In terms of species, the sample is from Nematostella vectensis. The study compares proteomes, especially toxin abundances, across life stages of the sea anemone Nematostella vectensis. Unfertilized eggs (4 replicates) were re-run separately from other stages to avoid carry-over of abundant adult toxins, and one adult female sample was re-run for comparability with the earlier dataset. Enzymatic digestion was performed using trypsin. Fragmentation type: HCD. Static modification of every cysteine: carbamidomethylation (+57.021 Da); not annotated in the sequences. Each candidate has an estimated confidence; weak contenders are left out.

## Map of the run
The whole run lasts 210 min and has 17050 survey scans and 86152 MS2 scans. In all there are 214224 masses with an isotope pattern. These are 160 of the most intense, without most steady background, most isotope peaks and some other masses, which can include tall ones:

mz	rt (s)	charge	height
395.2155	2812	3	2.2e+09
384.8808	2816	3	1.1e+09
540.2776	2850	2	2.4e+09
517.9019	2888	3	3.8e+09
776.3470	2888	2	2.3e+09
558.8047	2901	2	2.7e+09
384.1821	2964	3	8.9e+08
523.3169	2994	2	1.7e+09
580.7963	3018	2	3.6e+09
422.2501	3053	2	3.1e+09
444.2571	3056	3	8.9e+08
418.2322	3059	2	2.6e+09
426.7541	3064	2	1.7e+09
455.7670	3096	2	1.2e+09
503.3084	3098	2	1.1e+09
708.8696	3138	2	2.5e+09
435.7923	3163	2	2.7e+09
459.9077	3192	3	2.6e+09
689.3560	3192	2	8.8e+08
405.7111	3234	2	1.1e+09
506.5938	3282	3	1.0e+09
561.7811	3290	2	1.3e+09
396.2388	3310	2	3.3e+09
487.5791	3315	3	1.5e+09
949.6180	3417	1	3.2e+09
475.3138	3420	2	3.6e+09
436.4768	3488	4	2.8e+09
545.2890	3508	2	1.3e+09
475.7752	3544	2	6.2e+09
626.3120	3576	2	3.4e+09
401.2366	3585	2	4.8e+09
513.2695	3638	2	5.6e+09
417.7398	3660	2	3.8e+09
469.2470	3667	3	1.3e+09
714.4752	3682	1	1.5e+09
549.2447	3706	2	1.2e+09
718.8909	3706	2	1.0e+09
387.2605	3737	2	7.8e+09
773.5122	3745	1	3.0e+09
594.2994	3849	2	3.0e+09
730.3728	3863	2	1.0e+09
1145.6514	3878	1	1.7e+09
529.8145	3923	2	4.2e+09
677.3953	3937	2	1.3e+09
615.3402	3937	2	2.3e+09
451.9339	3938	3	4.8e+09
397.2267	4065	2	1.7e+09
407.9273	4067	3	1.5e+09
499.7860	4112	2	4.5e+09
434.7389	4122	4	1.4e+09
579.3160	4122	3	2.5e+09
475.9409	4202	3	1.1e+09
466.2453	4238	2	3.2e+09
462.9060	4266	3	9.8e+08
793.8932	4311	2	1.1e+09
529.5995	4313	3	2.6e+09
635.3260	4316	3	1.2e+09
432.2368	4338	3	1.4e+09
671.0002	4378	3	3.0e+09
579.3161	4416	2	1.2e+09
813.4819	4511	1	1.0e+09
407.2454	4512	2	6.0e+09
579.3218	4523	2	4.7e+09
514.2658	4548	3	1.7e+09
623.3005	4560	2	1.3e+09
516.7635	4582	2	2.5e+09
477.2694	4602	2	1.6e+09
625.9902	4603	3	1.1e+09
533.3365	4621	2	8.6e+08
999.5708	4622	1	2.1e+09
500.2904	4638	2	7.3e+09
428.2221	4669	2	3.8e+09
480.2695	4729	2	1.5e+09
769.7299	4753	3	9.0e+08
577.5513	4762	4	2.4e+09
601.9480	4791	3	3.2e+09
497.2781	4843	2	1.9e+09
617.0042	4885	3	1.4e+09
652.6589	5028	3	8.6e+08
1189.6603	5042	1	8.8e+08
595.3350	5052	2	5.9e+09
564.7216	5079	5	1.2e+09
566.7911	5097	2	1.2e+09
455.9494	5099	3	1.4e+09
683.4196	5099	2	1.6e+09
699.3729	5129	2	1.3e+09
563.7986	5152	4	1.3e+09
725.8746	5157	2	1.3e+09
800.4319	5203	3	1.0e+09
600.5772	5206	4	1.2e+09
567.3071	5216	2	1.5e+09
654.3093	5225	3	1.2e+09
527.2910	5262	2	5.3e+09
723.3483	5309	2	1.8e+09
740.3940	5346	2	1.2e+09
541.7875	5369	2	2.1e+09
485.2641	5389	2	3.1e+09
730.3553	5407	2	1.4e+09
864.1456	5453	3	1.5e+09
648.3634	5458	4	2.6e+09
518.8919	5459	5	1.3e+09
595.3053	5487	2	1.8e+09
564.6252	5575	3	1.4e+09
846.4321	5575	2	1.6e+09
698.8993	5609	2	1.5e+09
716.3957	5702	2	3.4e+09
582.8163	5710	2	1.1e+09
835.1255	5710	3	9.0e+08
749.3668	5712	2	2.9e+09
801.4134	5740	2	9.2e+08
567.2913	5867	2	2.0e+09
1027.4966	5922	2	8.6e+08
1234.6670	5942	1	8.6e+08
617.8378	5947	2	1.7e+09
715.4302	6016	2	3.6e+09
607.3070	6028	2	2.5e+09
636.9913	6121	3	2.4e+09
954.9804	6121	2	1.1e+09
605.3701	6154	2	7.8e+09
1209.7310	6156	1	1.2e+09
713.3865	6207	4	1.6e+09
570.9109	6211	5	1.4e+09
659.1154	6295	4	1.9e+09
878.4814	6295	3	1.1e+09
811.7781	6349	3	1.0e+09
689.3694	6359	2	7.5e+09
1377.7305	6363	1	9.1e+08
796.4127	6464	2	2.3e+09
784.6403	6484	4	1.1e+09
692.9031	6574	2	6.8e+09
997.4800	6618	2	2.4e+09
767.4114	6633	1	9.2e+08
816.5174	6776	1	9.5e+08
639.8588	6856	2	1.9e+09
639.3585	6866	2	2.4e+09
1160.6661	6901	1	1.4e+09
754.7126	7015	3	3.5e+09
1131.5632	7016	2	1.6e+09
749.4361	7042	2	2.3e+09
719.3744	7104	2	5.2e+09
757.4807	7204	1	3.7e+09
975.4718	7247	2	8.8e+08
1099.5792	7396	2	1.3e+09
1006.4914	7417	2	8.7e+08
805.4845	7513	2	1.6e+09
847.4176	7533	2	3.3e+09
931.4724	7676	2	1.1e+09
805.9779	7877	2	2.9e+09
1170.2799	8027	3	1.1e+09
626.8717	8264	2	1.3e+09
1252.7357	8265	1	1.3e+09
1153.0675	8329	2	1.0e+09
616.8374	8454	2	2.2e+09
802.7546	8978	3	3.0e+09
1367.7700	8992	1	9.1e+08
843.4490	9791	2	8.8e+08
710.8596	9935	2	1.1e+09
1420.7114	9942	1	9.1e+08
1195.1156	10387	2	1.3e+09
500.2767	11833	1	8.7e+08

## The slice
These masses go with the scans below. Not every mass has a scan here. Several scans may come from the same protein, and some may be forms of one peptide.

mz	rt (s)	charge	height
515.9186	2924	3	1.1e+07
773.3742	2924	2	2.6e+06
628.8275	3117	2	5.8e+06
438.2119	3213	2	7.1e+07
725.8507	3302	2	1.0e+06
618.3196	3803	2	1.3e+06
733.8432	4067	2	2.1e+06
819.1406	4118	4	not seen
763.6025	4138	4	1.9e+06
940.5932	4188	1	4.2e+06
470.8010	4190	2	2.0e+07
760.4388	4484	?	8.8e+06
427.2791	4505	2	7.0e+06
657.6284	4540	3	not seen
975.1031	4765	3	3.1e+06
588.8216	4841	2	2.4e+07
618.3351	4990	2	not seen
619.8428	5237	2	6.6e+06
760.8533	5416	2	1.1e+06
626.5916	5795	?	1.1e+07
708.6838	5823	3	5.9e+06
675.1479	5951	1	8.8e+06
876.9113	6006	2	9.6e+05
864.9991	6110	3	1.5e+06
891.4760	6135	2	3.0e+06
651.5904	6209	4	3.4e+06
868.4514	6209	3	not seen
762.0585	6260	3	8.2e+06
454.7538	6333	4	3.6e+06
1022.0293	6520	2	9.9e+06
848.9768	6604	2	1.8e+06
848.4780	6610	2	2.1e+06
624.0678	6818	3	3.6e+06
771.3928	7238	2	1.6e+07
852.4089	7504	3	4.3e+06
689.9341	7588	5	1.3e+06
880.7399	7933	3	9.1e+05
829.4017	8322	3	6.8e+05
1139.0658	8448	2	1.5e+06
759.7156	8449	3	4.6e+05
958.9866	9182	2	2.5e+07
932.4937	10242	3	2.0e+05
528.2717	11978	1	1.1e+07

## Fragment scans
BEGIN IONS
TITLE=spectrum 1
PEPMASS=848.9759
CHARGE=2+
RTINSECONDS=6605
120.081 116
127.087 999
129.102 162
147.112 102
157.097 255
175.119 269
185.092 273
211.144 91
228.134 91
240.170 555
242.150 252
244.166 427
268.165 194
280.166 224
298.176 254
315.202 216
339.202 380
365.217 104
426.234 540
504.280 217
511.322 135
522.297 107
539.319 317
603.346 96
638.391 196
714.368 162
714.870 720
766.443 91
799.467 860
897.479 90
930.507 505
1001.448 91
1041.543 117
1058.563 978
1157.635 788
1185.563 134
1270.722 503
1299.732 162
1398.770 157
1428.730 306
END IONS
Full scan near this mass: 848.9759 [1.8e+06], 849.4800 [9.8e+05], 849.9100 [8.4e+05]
Suggested sequence: SPLQLVQMPVVTVER isolated at M+1
ID confidence: 0.99
From: Phosphatidylinositol 4-kinase type 2 (NEMVEDRAFT_v1g123184, A7SM03)
Fragment assignments: 157.097 [a2], 175.119 [y1], 185.092 [b2], 211.144 [internal PL], 228.134 [internal VQ], 242.150 [internal LQ], 280.166 [b3-H2O], 298.176 [b3], 339.202 [internal PLQ], 426.234 [b4], 504.280 [y4], 511.322 [a5], 522.297 [b5-NH3], 539.319 [b5], 603.346 [y5], 638.391 [b6], 766.443 [b7], 799.467 [y7], 897.479 [b8], 930.507 [y8], 1041.543 [y9-NH3], 1058.563 [y9], 1157.635 [y10], 1270.722 [y11], 1398.770 [y12]

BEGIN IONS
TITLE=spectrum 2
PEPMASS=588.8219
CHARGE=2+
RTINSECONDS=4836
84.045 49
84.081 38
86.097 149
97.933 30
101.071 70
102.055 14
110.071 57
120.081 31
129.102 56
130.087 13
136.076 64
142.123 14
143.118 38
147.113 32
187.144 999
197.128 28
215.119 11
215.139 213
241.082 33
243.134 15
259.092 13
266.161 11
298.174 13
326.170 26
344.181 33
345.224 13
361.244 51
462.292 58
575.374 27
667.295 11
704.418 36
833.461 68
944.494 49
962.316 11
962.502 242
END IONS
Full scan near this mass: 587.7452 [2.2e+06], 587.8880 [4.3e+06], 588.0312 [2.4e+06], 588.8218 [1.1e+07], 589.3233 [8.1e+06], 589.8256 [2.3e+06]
Suggested sequence: TIEEEITTLK
ID confidence: 0.99
From: Uncharacterized protein (NEMVEDRAFT_v1g119021, A7SI28)
Fragment assignments: 84.045 [imm. E-H2O], 84.081 [imm. K-NH3], 86.097 [imm. L/I], 102.055 [imm. E], 129.102 [y1-H2O], 130.087 [y1-NH3], 147.113 [y1], 187.144 [a2], 197.128 [b2-H2O], 215.139 [b2], 241.082 [internal EE-H2O], 243.134 [internal IE], 259.092 [internal EE], 326.170 [b3-H2O], 344.181 [b3], 361.244 [y3], 462.292 [y4], 575.374 [y5], 704.418 [y6], 833.461 [y7], 944.494 [y8-H2O], 962.502 [y8]

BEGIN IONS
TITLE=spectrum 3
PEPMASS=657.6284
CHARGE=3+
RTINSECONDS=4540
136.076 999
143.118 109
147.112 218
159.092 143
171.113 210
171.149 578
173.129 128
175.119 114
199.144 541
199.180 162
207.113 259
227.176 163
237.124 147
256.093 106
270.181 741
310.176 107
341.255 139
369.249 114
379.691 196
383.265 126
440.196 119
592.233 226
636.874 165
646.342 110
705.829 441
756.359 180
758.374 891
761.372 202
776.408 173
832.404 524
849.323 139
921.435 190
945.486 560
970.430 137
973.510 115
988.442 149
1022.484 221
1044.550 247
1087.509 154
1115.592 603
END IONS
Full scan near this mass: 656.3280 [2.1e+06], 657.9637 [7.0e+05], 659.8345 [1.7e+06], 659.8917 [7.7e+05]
Suggested sequence: AYNQDPCVTYPSYTYK isolated at M+1
ID confidence: 0.90
From: ShKT domain-containing protein (NEMVEDRAFT_v1g241092, A7RW24)
Fragment assignments: 136.076 [imm. Y], 147.112 [y1], 207.113 [a2], 310.176 [y2], 379.691 [y6^2+], 592.233 [b5], 758.374 [y6], 849.323 [b7], 921.435 [y7], 1022.484 [y8]

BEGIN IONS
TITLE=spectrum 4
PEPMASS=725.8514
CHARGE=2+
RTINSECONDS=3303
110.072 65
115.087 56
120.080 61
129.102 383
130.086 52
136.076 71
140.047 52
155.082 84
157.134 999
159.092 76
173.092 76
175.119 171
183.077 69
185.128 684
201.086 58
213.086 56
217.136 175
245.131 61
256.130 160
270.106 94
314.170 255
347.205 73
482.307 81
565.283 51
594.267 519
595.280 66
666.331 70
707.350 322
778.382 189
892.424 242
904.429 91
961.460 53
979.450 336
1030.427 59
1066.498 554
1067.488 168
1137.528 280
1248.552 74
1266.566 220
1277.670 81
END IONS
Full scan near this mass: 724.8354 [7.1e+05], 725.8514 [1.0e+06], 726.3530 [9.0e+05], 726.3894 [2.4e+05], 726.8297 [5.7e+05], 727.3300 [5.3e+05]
Suggested sequence: AIEASSNALSCATR
ID confidence: 0.99
From: Protein PTHB1 (NEMVEDRAFT_v1g10499, A7STA0)
Fragment assignments: 155.082 [internal AT-H2O], 157.134 [a2], 173.092 [internal AT], 175.119 [y1], 183.077 [internal EA-H2O], 185.128 [b2], 201.086 [internal EA], 314.170 [b3], 347.205 [y3], 594.267 [y5], 707.350 [y6], 778.382 [y7], 892.424 [y8], 961.460 [y9-H2O], 979.450 [y9], 1066.498 [y10], 1137.528 [y11], 1248.552 [y12-H2O], 1266.566 [y12]

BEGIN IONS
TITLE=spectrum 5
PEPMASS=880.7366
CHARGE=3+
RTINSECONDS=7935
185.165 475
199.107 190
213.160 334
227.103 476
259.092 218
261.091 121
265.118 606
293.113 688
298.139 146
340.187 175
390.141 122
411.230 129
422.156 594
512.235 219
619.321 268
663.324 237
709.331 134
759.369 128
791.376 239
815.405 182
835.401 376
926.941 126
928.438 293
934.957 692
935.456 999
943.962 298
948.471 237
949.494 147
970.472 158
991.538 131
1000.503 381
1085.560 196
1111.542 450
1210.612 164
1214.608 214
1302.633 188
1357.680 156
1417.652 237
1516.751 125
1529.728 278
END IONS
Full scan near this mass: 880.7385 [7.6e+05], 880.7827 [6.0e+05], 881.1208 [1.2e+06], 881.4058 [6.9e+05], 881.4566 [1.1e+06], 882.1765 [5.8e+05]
Suggested sequence: YEEMFAPEIGDFVYITDHAYTK isolated at M+1
ID confidence: 0.99
From: Cyclin B (NEMVEDRAFT_v1g126046, A7SPG5)
Fragment assignments: 199.107 [internal PE-CO], 227.103 [internal PE], 259.092 [internal EE], 261.091 [internal EM], 265.118 [a2], 293.113 [b2], 298.139 [internal APE], 340.187 [internal PEI], 422.156 [b3], 512.235 [internal PEIGD], 619.321 [y5], 835.401 [y7], 934.957 [y16^2+], 935.456 [y16^2+ iso1], 948.471 [y8], 970.472 [y17^2+], 1111.542 [y9], 1210.612 [y10], 1357.680 [y11], 1529.728 [y13]

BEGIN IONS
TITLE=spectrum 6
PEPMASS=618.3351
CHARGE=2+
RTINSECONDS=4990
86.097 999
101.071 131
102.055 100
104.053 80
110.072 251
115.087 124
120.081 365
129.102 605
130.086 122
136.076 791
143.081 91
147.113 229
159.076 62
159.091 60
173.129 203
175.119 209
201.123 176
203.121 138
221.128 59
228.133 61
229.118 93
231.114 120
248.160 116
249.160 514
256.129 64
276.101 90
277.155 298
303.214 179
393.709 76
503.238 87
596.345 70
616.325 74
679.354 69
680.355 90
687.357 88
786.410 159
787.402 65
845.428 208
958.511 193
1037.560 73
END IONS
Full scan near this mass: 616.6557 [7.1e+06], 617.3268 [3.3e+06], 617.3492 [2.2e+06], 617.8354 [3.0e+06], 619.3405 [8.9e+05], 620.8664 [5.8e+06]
Suggested sequence: no peptide assigned

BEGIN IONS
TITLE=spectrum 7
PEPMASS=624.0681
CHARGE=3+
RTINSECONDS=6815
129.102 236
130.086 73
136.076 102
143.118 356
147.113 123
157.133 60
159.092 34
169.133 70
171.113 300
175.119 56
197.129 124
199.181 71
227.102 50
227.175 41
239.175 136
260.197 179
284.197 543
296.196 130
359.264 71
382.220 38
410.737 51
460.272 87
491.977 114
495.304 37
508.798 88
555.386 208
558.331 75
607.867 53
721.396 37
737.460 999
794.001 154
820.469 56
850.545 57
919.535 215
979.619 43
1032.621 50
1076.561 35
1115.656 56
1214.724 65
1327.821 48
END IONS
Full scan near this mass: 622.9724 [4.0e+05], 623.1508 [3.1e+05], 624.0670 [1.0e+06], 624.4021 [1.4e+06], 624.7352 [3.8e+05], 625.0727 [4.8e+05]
Suggested sequence: GLLLPQRLPEVVPVVLK
ID confidence: 0.99
From: Tubulin-specific chaperone D (NEMVEDRAFT_v1g123924, A7SMP4)
Fragment assignments: 129.102 [y1-H2O], 130.086 [y1-NH3], 143.118 [a2], 147.113 [y1], 169.133 [internal VP-CO], 171.113 [b2], 197.129 [internal VP], 199.181 [internal LL-CO], 227.102 [internal PE], 227.175 [internal LL], 260.197 [y2], 284.197 [b3], 296.196 [internal VVP], 359.264 [y3], 382.220 [internal PQR], 495.304 [internal LPQR], 555.386 [y5], 721.396 [internal PQRLPE], 737.460 [y13^2+], 794.001 [y14^2+], 850.545 [y15^2+], 979.619 [y9]

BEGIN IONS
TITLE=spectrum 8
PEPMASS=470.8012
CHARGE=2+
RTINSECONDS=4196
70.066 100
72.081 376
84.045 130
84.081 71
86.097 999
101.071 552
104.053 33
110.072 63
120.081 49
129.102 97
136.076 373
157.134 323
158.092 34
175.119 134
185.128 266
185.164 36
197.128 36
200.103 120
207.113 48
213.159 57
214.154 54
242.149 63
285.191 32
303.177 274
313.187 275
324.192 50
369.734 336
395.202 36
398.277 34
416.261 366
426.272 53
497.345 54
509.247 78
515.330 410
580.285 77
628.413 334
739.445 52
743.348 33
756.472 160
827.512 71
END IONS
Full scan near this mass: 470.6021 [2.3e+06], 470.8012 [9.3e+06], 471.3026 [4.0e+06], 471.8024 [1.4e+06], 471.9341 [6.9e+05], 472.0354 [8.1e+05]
Suggested sequence: LAQLVLGAR
ID confidence: 0.99
From: Cyclin B (NEMVEDRAFT_v1g126046, A7SPG5)
Fragment assignments: 72.081 [imm. V], 84.045 [imm. Q-NH3], 86.097 [imm. L/I], 101.071 [imm. Q], 157.134 [a2], 158.092 [y1-NH3], 175.119 [y1], 185.128 [b2], 185.164 [internal LV-CO], 200.103 [internal AQ], 213.159 [internal LV], 214.154 [internal QL-CO], 242.149 [internal QL], 285.191 [a3], 303.177 [y3], 313.187 [b3], 398.277 [a4], 416.261 [y4], 426.272 [b4], 515.330 [y5], 628.413 [y6], 739.445 [y7-NH3], 756.472 [y7], 827.512 [y8]

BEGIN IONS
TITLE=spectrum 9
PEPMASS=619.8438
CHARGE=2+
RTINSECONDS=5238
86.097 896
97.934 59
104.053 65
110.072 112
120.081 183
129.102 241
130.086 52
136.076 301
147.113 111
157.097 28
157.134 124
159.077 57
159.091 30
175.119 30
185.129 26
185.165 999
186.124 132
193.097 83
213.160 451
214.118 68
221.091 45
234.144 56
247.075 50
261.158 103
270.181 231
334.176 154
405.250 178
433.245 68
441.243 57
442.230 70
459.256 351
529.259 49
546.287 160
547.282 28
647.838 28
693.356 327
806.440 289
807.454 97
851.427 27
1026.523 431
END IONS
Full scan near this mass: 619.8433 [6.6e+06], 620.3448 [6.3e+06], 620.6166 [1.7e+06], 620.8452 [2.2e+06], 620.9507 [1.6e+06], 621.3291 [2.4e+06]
Suggested sequence: VLGYIFSPTNK
ID confidence: 0.99
From: CUB domain-containing protein (NEMVEDRAFT_v1g232647, A7S3L6)
Fragment assignments: 86.097 [imm. L/I], 120.081 [imm. F], 129.102 [y1-H2O], 130.086 [y1-NH3], 136.076 [imm. Y], 147.113 [y1], 185.165 [a2], 193.097 [internal GY-CO], 213.160 [b2], 221.091 [internal GY], 261.158 [y2], 270.181 [b3], 334.176 [internal LGY], 405.250 [a4], 433.245 [b4], 441.243 [y4-H2O], 442.230 [y4-NH3], 459.256 [y4], 529.259 [y5-NH3], 546.287 [y5], 693.356 [y6], 806.440 [y7], 1026.523 [y9]

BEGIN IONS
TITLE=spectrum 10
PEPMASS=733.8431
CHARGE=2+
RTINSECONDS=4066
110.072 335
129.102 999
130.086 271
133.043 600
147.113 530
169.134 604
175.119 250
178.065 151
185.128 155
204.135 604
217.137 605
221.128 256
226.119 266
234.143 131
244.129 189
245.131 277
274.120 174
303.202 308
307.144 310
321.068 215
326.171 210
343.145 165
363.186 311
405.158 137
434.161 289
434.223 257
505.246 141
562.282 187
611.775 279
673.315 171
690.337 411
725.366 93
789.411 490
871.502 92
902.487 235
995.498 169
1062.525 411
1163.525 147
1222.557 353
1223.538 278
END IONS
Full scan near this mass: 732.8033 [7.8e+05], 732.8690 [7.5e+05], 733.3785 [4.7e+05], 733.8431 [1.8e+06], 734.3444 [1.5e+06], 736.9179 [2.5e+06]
Suggested sequence: LMCCLVQQASEK
ID confidence: 0.99
From: Tubulin-specific chaperone D (NEMVEDRAFT_v1g123924, A7SMP4)
Fragment assignments: 129.102 [y1-H2O], 130.086 [y1-NH3], 133.043 [imm. C(cam)], 147.113 [y1], 217.137 [a2], 245.131 [b2], 274.120 [internal CL], 321.068 [internal CC], 363.186 [y3], 405.158 [b3], 434.223 [y4], 562.282 [y5], 611.775 [y10^2+], 673.315 [y6-NH3], 690.337 [y6], 789.411 [y7], 902.487 [y8], 1062.525 [y9], 1222.557 [y10]

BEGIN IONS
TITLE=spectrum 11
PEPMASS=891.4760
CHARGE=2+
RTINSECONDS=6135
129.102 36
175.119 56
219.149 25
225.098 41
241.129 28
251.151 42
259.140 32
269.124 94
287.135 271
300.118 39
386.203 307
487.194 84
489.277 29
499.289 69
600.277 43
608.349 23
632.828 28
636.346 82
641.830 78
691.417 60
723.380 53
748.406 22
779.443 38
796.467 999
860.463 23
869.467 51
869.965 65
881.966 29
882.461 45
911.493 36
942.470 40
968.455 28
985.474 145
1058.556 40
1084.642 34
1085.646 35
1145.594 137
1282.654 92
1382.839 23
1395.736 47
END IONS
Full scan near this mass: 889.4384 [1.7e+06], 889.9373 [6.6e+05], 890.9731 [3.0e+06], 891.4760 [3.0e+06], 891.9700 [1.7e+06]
Suggested sequence: VFSTSSSPTSILVLGER isolated at M+2
ID confidence: 0.50
Lower-ranked matches: HSLSWIVDRQAWRK - 0.10
Different peptides fit this precursor.
From: Protein PTHB1 (NEMVEDRAFT_v1g10499, A7STA0), if the peptide is right
Fragment assignments (top candidate): 175.119 [y1], 219.149 [a2], 287.135 [y2-NH3], 881.966 [precursor-NH3^2+], 882.461 [precursor-NH3^2+ iso1], 1084.642 [y10], 1085.646 [y10 iso1]

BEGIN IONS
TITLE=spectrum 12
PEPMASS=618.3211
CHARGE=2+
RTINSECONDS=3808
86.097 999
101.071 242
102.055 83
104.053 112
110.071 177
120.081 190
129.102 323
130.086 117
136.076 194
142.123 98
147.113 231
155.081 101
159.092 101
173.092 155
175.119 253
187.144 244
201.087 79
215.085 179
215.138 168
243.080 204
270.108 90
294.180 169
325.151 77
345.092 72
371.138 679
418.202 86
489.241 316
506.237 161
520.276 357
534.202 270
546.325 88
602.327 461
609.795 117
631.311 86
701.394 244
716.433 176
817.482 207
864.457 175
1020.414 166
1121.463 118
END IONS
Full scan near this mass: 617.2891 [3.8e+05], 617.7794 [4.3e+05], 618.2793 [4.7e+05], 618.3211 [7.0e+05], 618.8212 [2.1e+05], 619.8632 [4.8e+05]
Suggested sequence: EASMTGLAQVTK
ID confidence: 0.90
From: Tubulin-specific chaperone D (NEMVEDRAFT_v1g123924, A7SMP4)
Fragment assignments: 86.097 [imm. L/I], 101.071 [imm. Q], 102.055 [a1], 104.053 [imm. M], 129.102 [y1-H2O], 130.086 [y1-NH3], 147.113 [y1], 173.092 [a2], 201.087 [b2], 270.108 [b3-H2O], 546.325 [y5], 716.433 [y7], 817.482 [y8]

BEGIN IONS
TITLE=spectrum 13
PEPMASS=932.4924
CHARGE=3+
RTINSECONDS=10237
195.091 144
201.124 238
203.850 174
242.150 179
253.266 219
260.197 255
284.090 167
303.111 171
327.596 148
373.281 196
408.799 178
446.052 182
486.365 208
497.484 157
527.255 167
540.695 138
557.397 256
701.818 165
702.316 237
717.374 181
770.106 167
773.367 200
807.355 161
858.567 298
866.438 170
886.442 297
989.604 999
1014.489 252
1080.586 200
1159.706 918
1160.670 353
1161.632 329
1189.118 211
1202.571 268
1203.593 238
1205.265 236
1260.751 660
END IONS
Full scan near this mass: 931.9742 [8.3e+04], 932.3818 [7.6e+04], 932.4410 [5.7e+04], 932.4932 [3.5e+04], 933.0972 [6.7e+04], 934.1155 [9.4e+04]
Suggested sequence: SRNEANTIQGMMSLTGLMTSLALLLK isolated at M+2
ID confidence: 0.90
From: Tubulin-specific chaperone D (NEMVEDRAFT_v1g123924, A7SMP4)
Fragment assignments: 201.124 [internal SL], 242.150 [internal IQ], 260.197 [y2], 373.281 [y3], 486.365 [y4], 527.255 [b10-H2O^2+], 557.397 [y5], 701.818 [b13-H2O^2+], 702.316 [b13-NH3^2+], 773.367 [b7], 858.567 [y8], 886.442 [b8], 989.604 [y9], 1014.489 [b9], 1159.706 [y11], 1202.571 [b11], 1260.751 [y12]

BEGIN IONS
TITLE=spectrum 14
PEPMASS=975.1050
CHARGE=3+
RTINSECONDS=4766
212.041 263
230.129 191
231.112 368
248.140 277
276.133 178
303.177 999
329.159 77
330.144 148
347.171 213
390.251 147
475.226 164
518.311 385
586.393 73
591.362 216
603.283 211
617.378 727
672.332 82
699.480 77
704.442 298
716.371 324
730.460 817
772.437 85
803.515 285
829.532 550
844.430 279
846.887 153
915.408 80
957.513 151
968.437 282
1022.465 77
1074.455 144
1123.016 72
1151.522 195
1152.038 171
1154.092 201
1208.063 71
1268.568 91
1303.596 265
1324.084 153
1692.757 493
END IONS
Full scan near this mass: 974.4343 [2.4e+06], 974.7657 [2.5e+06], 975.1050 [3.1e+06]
Suggested sequence: QFACNGTVVDHPEYGECIQLQGDQR isolated at M+2
ID confidence: 0.90
Lower-ranked matches: QFACN[Deamidated]GTVVDHPEYGECIQLQGDQR isolated at M+1 - 0.05
Either deamidation, or the instrument picked a heavier isotope.
From: Eukaryotic translation initiation factor eIF1 (NEMVEDRAFT_v1g241461, A7RY03)
Fragment assignments (top candidate): 248.140 [a2], 276.133 [b2], 303.177 [y2], 329.159 [b3-H2O], 330.144 [b3-NH3], 347.171 [b3], 475.226 [y4], 603.283 [y5], 716.371 [y6], 844.430 [y7], 846.887 [y14^2+], 915.408 [y15^2+], 957.513 [y8], 968.437 [precursor-H2O^3+], 1022.465 [y17^2+], 1074.455 [b10-H2O], 1208.063 [y21^2+], 1303.596 [y11], 1692.757 [y14]

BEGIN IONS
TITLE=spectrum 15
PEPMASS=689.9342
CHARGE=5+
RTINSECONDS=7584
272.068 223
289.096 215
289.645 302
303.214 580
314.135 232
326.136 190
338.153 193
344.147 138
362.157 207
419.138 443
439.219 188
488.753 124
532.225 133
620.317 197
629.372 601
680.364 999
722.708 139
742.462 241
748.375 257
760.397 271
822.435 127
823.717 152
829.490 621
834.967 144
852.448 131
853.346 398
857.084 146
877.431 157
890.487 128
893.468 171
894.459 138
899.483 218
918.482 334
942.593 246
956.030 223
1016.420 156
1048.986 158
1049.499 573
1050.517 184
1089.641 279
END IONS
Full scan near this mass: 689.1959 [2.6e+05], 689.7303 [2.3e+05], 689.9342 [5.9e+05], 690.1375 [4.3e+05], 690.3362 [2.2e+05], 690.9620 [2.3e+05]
Suggested sequence: HSHPFSLAVFGDHVYWTDWLMGLQMADKR isolated at M+1
ID confidence: 0.90
From: EGF-like domain-containing protein (NEMVEDRAFT_v1g61732, A7RIK9)
Fragment assignments: 303.214 [y2], 338.153 [b6-H2O^2+], 344.147 [b3-H2O], 362.157 [b3], 439.219 [b8^2+], 488.753 [b9^2+], 620.317 [y5], 748.375 [y6], 823.717 [y20^3+], 877.431 [b8], 918.482 [y8], 1048.986 [b18^2+]

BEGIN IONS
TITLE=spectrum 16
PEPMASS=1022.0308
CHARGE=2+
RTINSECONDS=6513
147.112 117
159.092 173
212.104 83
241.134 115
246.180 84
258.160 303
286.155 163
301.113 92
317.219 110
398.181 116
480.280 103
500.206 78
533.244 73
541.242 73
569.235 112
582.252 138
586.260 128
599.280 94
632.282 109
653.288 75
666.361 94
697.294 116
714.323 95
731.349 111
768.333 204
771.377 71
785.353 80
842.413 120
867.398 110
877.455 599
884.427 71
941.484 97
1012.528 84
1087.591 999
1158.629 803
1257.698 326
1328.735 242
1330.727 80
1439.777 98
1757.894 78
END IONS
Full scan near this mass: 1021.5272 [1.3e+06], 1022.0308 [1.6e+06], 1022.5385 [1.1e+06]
Suggested sequence: unknown

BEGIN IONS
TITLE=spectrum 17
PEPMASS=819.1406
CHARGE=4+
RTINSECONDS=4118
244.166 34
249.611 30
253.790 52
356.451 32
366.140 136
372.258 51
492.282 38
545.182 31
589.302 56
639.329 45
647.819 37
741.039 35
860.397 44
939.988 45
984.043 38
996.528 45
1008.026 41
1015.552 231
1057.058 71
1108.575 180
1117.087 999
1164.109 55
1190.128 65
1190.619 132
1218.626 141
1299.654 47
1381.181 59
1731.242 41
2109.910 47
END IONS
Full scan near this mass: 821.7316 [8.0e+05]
Suggested sequence: no reliable match

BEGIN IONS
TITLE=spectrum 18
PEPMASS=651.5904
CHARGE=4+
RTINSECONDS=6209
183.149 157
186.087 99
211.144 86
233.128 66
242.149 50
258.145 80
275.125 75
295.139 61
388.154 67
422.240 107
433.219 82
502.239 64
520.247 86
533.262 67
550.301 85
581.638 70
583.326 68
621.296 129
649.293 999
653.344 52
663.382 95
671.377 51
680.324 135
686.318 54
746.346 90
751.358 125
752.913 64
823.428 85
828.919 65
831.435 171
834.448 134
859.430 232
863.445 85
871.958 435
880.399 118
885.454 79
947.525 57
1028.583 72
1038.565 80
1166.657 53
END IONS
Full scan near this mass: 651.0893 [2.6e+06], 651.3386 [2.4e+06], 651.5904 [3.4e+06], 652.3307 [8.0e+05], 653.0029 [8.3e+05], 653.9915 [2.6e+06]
Suggested sequence: RFESEPLPSQTYKDFLLQFQK isolated at M+2
ID confidence: 0.99
From: Phosphatidylinositol 4-kinase type 2 (NEMVEDRAFT_v1g123184, A7SM03)
Fragment assignments: 183.149 [internal PL-CO], 211.144 [internal PL], 242.149 [internal LQ], 258.145 [y2-NH3], 422.240 [y3], 433.219 [b3], 502.239 [b4-H2O], 520.247 [b4], 550.301 [y4], 581.638 [y14^3+], 621.296 [a5], 649.293 [b5], 663.382 [y5], 746.346 [b6], 823.428 [y13^2+], 831.435 [a7], 859.430 [b7], 863.445 [y14-NH3^2+], 871.958 [y14^2+], 1038.565 [y8], 1166.657 [y9]

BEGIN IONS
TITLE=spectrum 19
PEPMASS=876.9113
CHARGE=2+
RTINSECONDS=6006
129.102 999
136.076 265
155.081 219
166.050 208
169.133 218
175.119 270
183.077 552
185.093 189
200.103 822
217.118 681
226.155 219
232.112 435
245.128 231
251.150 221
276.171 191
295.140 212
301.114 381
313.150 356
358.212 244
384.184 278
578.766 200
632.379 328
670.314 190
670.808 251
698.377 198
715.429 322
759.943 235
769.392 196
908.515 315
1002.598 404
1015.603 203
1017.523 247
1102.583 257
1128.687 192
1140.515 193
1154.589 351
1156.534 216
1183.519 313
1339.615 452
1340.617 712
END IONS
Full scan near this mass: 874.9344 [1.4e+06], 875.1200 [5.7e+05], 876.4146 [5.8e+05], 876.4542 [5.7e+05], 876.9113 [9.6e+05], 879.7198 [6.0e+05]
Suggested sequence: [Carbamyl]-ADALQAGASQFETSASR
ID confidence: 0.40
From: V-SNARE coiled-coil homology domain-containing protein (NEMVEDRAFT_v1g57994, A7S1M0), if the peptide is right
Fragment assignments: 175.119 [y1], 245.128 [y2-NH3], 301.114 [b3], 670.314 [b7], 1140.515 [y11], 1339.615 [y13], 1340.617 [y13 iso1]

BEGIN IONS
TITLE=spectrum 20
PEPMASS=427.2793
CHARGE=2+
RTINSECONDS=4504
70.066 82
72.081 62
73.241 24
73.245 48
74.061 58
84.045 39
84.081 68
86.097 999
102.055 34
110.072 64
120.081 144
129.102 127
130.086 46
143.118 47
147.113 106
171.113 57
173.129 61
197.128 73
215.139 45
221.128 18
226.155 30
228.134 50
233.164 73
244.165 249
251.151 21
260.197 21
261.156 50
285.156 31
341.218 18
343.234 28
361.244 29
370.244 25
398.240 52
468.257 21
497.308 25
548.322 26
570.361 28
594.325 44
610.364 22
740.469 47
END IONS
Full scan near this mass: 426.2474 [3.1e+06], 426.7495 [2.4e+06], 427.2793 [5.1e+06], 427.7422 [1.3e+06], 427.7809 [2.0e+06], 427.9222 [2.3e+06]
Suggested sequence: LGLNIVPK
ID confidence: 0.99
From: Phosphatidylinositol 4-kinase type 2 (NEMVEDRAFT_v1g123184, A7SM03)
Fragment assignments: 70.066 [imm. P], 72.081 [imm. V], 84.081 [imm. K-NH3], 86.097 [imm. L/I], 129.102 [y1-H2O], 130.086 [y1-NH3], 143.118 [a2], 147.113 [y1], 171.113 [b2], 197.128 [internal VP], 226.155 [y2-H2O], 228.134 [internal LN], 244.165 [y2], 285.156 [internal GLN], 341.218 [internal LNI], 343.234 [y3], 370.244 [a4], 398.240 [b4], 570.361 [y5], 740.469 [y7]

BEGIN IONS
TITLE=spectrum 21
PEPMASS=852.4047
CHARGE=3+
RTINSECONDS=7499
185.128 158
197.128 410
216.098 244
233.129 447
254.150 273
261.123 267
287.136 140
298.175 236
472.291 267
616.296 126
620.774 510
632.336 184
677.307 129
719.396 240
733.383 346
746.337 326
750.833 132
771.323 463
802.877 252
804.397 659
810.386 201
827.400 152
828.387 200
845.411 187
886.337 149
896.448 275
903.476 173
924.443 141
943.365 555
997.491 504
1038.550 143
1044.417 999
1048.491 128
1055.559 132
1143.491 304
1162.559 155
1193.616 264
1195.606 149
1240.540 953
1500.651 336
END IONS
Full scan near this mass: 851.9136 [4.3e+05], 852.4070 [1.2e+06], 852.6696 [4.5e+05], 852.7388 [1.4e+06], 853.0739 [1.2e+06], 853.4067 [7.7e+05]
Suggested sequence: GTIATTNWPLPYPVTGDSCYWR
ID confidence: 0.90
From: CUB domain-containing protein (NEMVEDRAFT_v1g232647, A7S3L6)
Fragment assignments: 185.128 [internal IA], 197.128 [internal PV], 216.098 [internal TN], 233.129 [internal PY-CO], 254.150 [b3-H2O], 261.123 [internal PY], 298.175 [internal PVT], 620.774 [y10^2+], 750.833 [y12^2+], 771.323 [y5], 827.400 [b8-H2O], 828.387 [b8-NH3], 845.411 [b8], 886.337 [y6], 924.443 [b9-H2O], 943.365 [y7], 1044.417 [y8], 1055.559 [b10], 1143.491 [y9], 1240.540 [y10], 1500.651 [y12]

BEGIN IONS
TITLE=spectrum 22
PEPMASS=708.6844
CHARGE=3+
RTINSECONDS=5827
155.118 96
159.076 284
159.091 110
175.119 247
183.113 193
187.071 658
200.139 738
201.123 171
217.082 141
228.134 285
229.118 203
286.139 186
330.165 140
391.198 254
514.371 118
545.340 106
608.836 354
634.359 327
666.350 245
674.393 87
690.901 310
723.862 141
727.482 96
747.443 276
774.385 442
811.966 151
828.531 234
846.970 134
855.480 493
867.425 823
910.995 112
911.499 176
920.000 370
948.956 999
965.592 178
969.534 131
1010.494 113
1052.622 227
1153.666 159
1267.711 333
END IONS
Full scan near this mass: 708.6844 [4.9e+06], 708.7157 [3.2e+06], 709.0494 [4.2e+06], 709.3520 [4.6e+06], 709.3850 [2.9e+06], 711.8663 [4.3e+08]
Suggested sequence: NLYWTDDGRDTIEVASLR
ID confidence: 0.99
From: EGF-like domain-containing protein (NEMVEDRAFT_v1g61732, A7RIK9)
Fragment assignments: 159.076 [internal AS], 159.091 [imm. W], 175.119 [y1], 183.113 [internal SL-H2O], 200.139 [a2], 201.123 [internal SL], 217.082 [internal TD], 228.134 [b2], 229.118 [internal EV], 330.165 [internal DTI], 391.198 [b3], 545.340 [y5], 608.836 [y11^2+], 666.350 [y12^2+], 723.862 [y13^2+], 774.385 [y14^2+], 867.425 [y15^2+], 948.956 [y16^2+]
Probable second peptide in the scan: GEVESELINTSHTNVLLLR, 3+, precursor 708.72. Ions: 187.071 [b2], 286.139 [b3], 514.371 [y4], 727.482 [y6], 828.531 [y7], 965.592 [y8], 1052.622 [y9], 1153.666 [y10], 1267.711 [y11]

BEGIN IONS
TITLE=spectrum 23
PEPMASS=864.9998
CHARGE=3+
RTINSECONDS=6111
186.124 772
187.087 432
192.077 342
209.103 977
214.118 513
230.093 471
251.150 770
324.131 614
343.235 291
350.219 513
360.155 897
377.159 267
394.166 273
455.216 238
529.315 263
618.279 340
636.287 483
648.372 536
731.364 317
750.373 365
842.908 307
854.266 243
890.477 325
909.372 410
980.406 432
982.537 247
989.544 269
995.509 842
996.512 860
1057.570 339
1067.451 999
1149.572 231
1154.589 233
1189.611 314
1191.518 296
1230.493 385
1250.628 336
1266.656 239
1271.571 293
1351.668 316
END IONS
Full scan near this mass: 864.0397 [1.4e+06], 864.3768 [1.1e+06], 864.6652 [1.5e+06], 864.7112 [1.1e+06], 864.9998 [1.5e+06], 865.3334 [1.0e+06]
Suggested sequence: YCDSNSGSPFDMYSADNCMEIK isolated at M+2
ID confidence: 0.55
From: CUB domain-containing protein (NEMVEDRAFT_v1g232647, A7S3L6), if the peptide is right
Fragment assignments: 854.266 [b8-NH3], 909.372 [y7], 980.406 [y8], 1067.451 [y9], 1230.493 [y10]

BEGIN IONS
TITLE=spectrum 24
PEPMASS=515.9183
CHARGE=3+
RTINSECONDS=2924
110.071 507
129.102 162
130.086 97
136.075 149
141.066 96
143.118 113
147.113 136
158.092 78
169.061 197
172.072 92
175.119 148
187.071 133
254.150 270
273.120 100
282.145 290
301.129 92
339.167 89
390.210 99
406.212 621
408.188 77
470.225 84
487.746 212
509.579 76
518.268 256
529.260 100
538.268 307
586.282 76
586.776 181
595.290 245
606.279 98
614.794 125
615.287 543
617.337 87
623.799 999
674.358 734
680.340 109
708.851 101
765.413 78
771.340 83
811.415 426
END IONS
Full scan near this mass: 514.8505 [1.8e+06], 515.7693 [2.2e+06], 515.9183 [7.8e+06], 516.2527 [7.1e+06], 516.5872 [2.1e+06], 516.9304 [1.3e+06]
Suggested sequence: EGLGNTYHGVQQSR
ID confidence: 0.99
From: Uncharacterized protein (NEMVEDRAFT_v1g119021, A7SI28)
Fragment assignments: 110.071 [imm. H], 136.075 [imm. Y], 158.092 [y1-NH3], 169.061 [b2-H2O], 172.072 [internal GN], 175.119 [y1], 187.071 [b2], 273.120 [internal GNT], 282.145 [b3-H2O], 301.129 [internal YH], 339.167 [b4-H2O], 390.210 [y3], 406.212 [y7^2+], 487.746 [y8^2+], 518.268 [y4], 529.260 [y9-H2O^2+], 538.268 [y9^2+], 586.282 [y10-H2O^2+], 586.776 [y10-NH3^2+], 595.290 [y10^2+], 614.794 [y11-H2O^2+], 615.287 [y11-NH3^2+], 617.337 [y5], 623.799 [y11^2+], 674.358 [y6], 680.340 [y12^2+], 708.851 [y13^2+], 811.415 [y7]

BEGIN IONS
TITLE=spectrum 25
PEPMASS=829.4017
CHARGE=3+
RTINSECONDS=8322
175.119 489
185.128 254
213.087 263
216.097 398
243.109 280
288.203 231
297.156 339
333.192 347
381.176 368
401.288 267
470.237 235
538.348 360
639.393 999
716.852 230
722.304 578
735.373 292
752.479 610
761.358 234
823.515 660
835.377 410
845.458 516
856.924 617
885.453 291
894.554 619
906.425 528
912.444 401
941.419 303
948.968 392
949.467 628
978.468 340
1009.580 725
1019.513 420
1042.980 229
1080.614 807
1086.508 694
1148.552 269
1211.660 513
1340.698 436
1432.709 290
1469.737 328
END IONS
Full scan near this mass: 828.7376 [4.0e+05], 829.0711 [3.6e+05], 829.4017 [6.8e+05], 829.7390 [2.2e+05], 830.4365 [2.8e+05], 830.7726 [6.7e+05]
Suggested sequence: VSQSEDQGWEEMADAAITHLLR
ID confidence: 0.90
From: Protein PTHB1 (NEMVEDRAFT_v1g10499, A7STA0)
Fragment assignments: 175.119 [y1], 185.128 [internal AI], 216.097 [internal SQ], 288.203 [y2], 297.156 [b3-H2O], 401.288 [y3], 538.348 [y4], 639.393 [y5], 735.373 [y13^2+], 752.479 [y6], 823.515 [y7], 856.924 [y15^2+], 894.554 [y8], 912.444 [y16-NH3^2+], 978.468 [y17^2+], 1009.580 [y9], 1042.980 [y18^2+], 1080.614 [y10], 1086.508 [y19^2+], 1211.660 [y11], 1340.698 [y12], 1469.737 [y13]

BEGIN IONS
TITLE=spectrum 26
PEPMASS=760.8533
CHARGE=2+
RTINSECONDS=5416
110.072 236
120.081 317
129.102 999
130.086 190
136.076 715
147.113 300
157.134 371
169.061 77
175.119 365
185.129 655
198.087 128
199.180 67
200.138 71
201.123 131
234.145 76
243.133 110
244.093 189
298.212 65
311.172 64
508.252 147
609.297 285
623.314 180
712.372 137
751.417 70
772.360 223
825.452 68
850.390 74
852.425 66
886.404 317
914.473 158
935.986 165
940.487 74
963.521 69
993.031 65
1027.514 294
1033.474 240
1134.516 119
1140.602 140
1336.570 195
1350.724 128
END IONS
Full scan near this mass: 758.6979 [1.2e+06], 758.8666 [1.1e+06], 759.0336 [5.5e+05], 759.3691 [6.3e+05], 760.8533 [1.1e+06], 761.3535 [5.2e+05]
Suggested sequence: LASDTFNYTAFDR
ID confidence: 0.99
From: Phosphatidylinositol 4-kinase type 2 (NEMVEDRAFT_v1g123184, A7SM03)
Fragment assignments: 120.081 [imm. F], 136.076 [imm. Y], 157.134 [a2], 175.119 [y1], 185.129 [b2], 508.252 [y4], 609.297 [y5], 772.360 [y6], 886.404 [y7], 1033.474 [y8], 1134.516 [y9], 1336.570 [y11]

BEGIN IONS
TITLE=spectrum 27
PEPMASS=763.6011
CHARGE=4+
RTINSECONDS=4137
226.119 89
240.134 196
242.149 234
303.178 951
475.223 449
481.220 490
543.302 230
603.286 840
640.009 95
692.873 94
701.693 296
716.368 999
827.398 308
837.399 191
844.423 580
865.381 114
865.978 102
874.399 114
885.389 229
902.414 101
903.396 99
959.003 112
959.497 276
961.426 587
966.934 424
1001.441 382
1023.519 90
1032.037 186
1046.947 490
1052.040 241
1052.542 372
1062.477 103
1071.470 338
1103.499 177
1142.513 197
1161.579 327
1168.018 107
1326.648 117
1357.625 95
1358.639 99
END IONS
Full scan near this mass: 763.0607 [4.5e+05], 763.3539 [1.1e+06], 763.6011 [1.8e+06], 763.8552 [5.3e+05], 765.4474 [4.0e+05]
Suggested sequence: KQFACNGTVVDHPEYGECIQLQGDQR isolated at M+2
ID confidence: 0.90
From: Eukaryotic translation initiation factor eIF1 (NEMVEDRAFT_v1g241461, A7RY03)
Fragment assignments: 240.134 [b2-NH3], 242.149 [internal IQ], 303.178 [y2], 475.223 [y4], 603.286 [y5], 716.368 [y6], 827.398 [y7-NH3], 844.423 [y7], 865.381 [b15-NH3^2+], 902.414 [b16^2+], 966.934 [b17^2+], 1046.947 [b18^2+], 1103.499 [b19^2+], 1142.513 [y20-NH3^2+], 1357.625 [b12], 1358.639 [b12 iso1]

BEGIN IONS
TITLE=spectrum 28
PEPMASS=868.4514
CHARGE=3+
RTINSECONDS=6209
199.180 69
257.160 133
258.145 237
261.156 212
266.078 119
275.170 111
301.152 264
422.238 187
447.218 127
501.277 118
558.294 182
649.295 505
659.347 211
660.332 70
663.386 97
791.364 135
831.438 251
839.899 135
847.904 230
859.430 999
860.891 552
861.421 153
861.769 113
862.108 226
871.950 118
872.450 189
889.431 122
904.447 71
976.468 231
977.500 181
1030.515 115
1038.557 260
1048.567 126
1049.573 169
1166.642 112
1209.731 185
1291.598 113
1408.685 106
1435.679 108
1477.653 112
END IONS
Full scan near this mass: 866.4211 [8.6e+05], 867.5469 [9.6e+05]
Suggested sequence: RFESEPLPSQTYKDFLLQFQK isolated at M+2
ID confidence: 0.90
From: Phosphatidylinositol 4-kinase type 2 (NEMVEDRAFT_v1g123184, A7SM03)
Fragment assignments: 257.160 [y2-H2O], 258.145 [y2-NH3], 275.170 [y2], 422.238 [y3], 649.295 [b5], 663.386 [y5], 831.438 [a7], 839.899 [b14^2+], 859.430 [b7], 861.769 [precursor-H2O^3+], 862.108 [precursor-NH3^3+], 871.950 [y14^2+], 872.450 [y14^2+ iso1], 904.447 [b15-H2O^2+], 1038.557 [y8], 1166.642 [y9], 1435.679 [b12]

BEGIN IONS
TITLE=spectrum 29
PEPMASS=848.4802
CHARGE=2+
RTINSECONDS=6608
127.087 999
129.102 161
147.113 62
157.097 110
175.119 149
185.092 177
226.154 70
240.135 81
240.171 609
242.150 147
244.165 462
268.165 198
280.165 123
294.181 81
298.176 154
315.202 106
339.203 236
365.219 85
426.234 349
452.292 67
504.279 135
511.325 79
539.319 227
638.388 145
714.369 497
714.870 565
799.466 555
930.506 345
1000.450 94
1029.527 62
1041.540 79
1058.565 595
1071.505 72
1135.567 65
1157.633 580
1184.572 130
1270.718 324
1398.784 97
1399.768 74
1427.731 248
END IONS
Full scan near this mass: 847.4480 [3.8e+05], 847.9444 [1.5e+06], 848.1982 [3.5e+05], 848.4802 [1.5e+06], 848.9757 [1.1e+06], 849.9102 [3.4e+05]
Suggested sequence: SPLQLVQMPVVTVER
ID confidence: 0.99
From: Phosphatidylinositol 4-kinase type 2 (NEMVEDRAFT_v1g123184, A7SM03)
Fragment assignments: 157.097 [a2], 175.119 [y1], 185.092 [b2], 242.150 [internal LQ], 280.165 [b3-H2O], 298.176 [b3], 339.203 [internal PLQ], 426.234 [b4], 504.279 [y4], 511.325 [a5], 539.319 [b5], 638.388 [b6], 799.466 [y7], 930.506 [y8], 1041.540 [y9-NH3], 1058.565 [y9], 1157.633 [y10], 1270.718 [y11], 1398.784 [y12]

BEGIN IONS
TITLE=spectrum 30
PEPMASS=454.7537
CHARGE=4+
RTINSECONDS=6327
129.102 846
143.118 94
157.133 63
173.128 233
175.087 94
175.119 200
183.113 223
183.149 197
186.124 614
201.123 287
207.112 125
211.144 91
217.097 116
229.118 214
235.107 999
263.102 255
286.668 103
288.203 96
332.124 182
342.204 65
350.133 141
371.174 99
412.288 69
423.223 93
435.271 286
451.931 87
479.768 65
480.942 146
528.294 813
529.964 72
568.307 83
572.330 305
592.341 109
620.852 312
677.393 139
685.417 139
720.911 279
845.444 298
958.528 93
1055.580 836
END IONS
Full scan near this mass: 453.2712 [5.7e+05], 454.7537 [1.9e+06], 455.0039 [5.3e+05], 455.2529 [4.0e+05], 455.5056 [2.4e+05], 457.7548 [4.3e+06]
Suggested sequence: LDFSLGKPLCLHFLR
ID confidence: 0.99
From: Cyclin B (NEMVEDRAFT_v1g126046, A7SPG5)
Fragment assignments: 175.119 [y1], 183.149 [internal PL-CO], 186.124 [internal GK], 201.123 [a2], 207.112 [internal FS-CO], 211.144 [internal PL], 217.097 [internal FS-H2O], 229.118 [b2], 235.107 [internal FS], 263.102 [internal DF], 286.668 [y4^2+], 288.203 [y2], 332.124 [internal DFS-H2O], 350.133 [internal DFS], 371.174 [internal PLC], 423.223 [y6^2+], 435.271 [y3], 451.931 [y11^3+], 479.768 [y7^2+], 480.942 [y12^3+], 528.294 [y8^2+], 529.964 [y13^3+], 568.307 [y14^3+], 572.330 [y4], 592.341 [y9^2+], 620.852 [y10^2+], 677.393 [y11^2+], 685.417 [y5], 720.911 [y12^2+], 845.444 [y6], 958.528 [y7], 1055.580 [y8]

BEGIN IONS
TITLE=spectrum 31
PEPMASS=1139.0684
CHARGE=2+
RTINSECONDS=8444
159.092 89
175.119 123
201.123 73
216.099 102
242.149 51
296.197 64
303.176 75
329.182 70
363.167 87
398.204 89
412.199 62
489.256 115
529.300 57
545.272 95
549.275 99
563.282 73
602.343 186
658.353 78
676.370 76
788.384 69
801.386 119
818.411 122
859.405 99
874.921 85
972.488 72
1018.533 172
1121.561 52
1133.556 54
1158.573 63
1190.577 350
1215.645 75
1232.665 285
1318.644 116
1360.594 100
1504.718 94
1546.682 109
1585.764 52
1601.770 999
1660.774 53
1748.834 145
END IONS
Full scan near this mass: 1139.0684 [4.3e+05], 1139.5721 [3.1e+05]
Suggested sequence: LSLSQFPWQGDSITDLWQR
ID confidence: 0.99
From: Tubulin-specific chaperone D (NEMVEDRAFT_v1g123924, A7SMP4)
Fragment assignments: 159.092 [imm. W], 175.119 [y1], 201.123 [b2], 216.099 [internal SQ], 296.197 [b3-H2O], 303.176 [y2], 329.182 [internal LSQ], 363.167 [internal SQF], 412.199 [internal PWQ], 489.256 [y3], 529.300 [b5], 602.343 [y4], 658.353 [b6-H2O], 676.370 [b6], 801.386 [y13^2+], 818.411 [y6], 874.921 [y14^2+], 1018.533 [y8], 1133.556 [y9], 1190.577 [y10], 1318.644 [y11], 1504.718 [y12], 1601.770 [y13], 1748.834 [y14]

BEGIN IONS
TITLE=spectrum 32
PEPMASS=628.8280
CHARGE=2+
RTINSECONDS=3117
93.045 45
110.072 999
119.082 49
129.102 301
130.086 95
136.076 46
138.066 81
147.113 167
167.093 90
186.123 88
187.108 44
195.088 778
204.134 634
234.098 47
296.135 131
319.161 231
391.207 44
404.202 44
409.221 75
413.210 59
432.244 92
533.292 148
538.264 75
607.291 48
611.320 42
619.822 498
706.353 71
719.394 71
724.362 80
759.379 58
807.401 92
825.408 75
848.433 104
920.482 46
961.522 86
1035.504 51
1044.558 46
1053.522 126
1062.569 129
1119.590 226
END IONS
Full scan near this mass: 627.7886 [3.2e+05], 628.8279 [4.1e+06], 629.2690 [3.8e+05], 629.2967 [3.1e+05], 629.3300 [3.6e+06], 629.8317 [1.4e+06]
Suggested sequence: HGTIESVTLDGK
ID confidence: 0.99
From: EGF-like domain-containing protein (NEMVEDRAFT_v1g61732, A7RIK9)
Fragment assignments: 110.072 [imm. H], 129.102 [y1-H2O], 130.086 [y1-NH3], 147.113 [y1], 167.093 [a2], 186.123 [y2-H2O], 187.108 [y2-NH3], 195.088 [b2], 204.134 [y2], 296.135 [b3], 319.161 [y3], 391.207 [b4-H2O], 404.202 [b8-H2O^2+], 409.221 [b4], 413.210 [b8^2+], 432.244 [y4], 533.292 [y5], 538.264 [b5], 619.822 [precursor-H2O^2+], 706.353 [b7-H2O], 719.394 [y7], 724.362 [b7], 807.401 [b8-H2O], 825.408 [b8], 848.433 [y8], 920.482 [b9-H2O], 961.522 [y9], 1035.504 [b10-H2O], 1044.558 [y10-H2O], 1053.522 [b10], 1062.569 [y10], 1119.590 [y11]

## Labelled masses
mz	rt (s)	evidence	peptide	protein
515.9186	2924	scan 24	EGLGNTYHGVQQSR	Uncharacterized protein (A7SI28)
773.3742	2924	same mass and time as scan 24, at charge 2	EGLGNTYHGVQQSR	Uncharacterized protein (A7SI28)
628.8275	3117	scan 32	HGTIESVTLDGK	EGF-like domain-containing protein (A7RIK9)
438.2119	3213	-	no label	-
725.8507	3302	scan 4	AIEASSNALSCATR	Protein PTHB1 (A7STA0)
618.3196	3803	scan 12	EASMTGLAQVTK	Tubulin-specific chaperone D (A7SMP4)
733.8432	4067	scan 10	LMCCLVQQASEK	Tubulin-specific chaperone D (A7SMP4)
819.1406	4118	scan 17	no label	-
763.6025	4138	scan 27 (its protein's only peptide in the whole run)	KQFACNGTVVDHPEYGECIQLQGDQR isolated at M+2	Eukaryotic translation initiation factor eIF1 (A7RY03) (rests on one peptide)
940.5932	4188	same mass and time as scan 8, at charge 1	LAQLVLGAR	Cyclin B (A7SPG5)
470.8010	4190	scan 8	LAQLVLGAR	Cyclin B (A7SPG5)
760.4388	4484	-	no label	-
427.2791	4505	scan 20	LGLNIVPK	Phosphatidylinositol 4-kinase type 2 (A7SM03)
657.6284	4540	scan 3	AYNQDPCVTYPSYTYK isolated at M+1	ShKT domain-containing protein (A7RW24)
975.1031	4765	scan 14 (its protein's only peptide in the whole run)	QFACNGTVVDHPEYGECIQLQGDQR isolated at M+2	Eukaryotic translation initiation factor eIF1 (A7RY03) (rests on one peptide)
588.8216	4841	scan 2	TIEEEITTLK	Uncharacterized protein (A7SI28)
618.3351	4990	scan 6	no label	-
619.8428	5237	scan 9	VLGYIFSPTNK	CUB domain-containing protein (A7S3L6)
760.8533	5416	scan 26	LASDTFNYTAFDR	Phosphatidylinositol 4-kinase type 2 (A7SM03)
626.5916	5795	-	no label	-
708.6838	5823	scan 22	NLYWTDDGRDTIEVASLR	EGF-like domain-containing protein (A7RIK9)
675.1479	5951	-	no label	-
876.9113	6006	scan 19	[Carbamyl]-ADALQAGASQFETSASR (only a guess)	V-SNARE coiled-coil homology domain-containing protein (A7S1M0), if the peptide is right
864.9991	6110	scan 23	YCDSNSGSPFDMYSADNCMEIK isolated at M+2 (uncertain)	CUB domain-containing protein (A7S3L6), if the peptide is right
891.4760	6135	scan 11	VFSTSSSPTSILVLGER isolated at M+2 (only a guess)	Protein PTHB1 (A7STA0), if the peptide is right
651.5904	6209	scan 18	RFESEPLPSQTYKDFLLQFQK isolated at M+2	Phosphatidylinositol 4-kinase type 2 (A7SM03)
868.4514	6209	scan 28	RFESEPLPSQTYKDFLLQFQK isolated at M+2	Phosphatidylinositol 4-kinase type 2 (A7SM03)
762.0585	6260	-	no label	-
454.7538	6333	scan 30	LDFSLGKPLCLHFLR	Cyclin B (A7SPG5)
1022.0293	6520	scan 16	no label	-
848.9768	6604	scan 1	SPLQLVQMPVVTVER isolated at M+1	Phosphatidylinositol 4-kinase type 2 (A7SM03)
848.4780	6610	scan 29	SPLQLVQMPVVTVER	Phosphatidylinositol 4-kinase type 2 (A7SM03)
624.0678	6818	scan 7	GLLLPQRLPEVVPVVLK	Tubulin-specific chaperone D (A7SMP4)
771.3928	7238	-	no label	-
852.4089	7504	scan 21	GTIATTNWPLPYPVTGDSCYWR	CUB domain-containing protein (A7S3L6)
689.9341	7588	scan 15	HSHPFSLAVFGDHVYWTDWLMGLQMADKR isolated at M+1	EGF-like domain-containing protein (A7RIK9)
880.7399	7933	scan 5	YEEMFAPEIGDFVYITDHAYTK isolated at M+1	Cyclin B (A7SPG5)
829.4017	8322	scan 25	VSQSEDQGWEEMADAAITHLLR	Protein PTHB1 (A7STA0)
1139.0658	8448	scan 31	LSLSQFPWQGDSITDLWQR	Tubulin-specific chaperone D (A7SMP4)
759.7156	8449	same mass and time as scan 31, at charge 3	LSLSQFPWQGDSITDLWQR	Tubulin-specific chaperone D (A7SMP4)
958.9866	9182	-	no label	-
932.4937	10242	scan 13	SRNEANTIQGMMSLTGLMTSLALLLK isolated at M+2	Tubulin-specific chaperone D (A7SMP4)
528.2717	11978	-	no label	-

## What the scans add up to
- Scans 1, 18, 20, 26, 28 and 29: 4 peptides of Phosphatidylinositol 4-kinase type 2 (NEMVEDRAFT_v1g123184, A7SM03). These scans cover residues 112-119, 125-137, 185-205 and 354-368 of its 398 residues.
- Scans 2 and 24: 2 peptides of Uncharacterized protein (NEMVEDRAFT_v1g119021, A7SI28). These scans cover residues 13-22 and 49-62 of its 83 residues.
- Scans 4 and 25: 2 peptides of Protein PTHB1 (NEMVEDRAFT_v1g10499, A7STA0). These scans cover residues 718-731 and 759-780 of its 837 residues. Scan 11 may belong here too.
- Scans 5, 8 and 30: 3 peptides of Cyclin B (NEMVEDRAFT_v1g126046, A7SPG5). These scans cover residues 124-145, 159-173 and 250-258 of its 297 residues.
- Scans 7, 10, 12, 13 and 31: 5 peptides of Tubulin-specific chaperone D (NEMVEDRAFT_v1g123924, A7SMP4). These scans cover residues 178-203, 367-383, 626-644, 806-817 and 835-846 of its 1125 residues.
- Scans 9 and 21: 2 peptides of CUB domain-containing protein (NEMVEDRAFT_v1g232647, A7S3L6). These scans cover residues 33-43 and 183-204 of its 233 residues. Scan 23 may belong here too.
- Scans 14 and 27: 2 peptides of Eukaryotic translation initiation factor eIF1 (NEMVEDRAFT_v1g241461, A7RY03). These scans cover residues 65-90 of its 113 residues.
- Scans 15, 22 and 32: 3 peptides of EGF-like domain-containing protein (NEMVEDRAFT_v1g61732, A7RIK9). These scans cover residues 168-185, 263-274 and 284-312 of its 321 residues.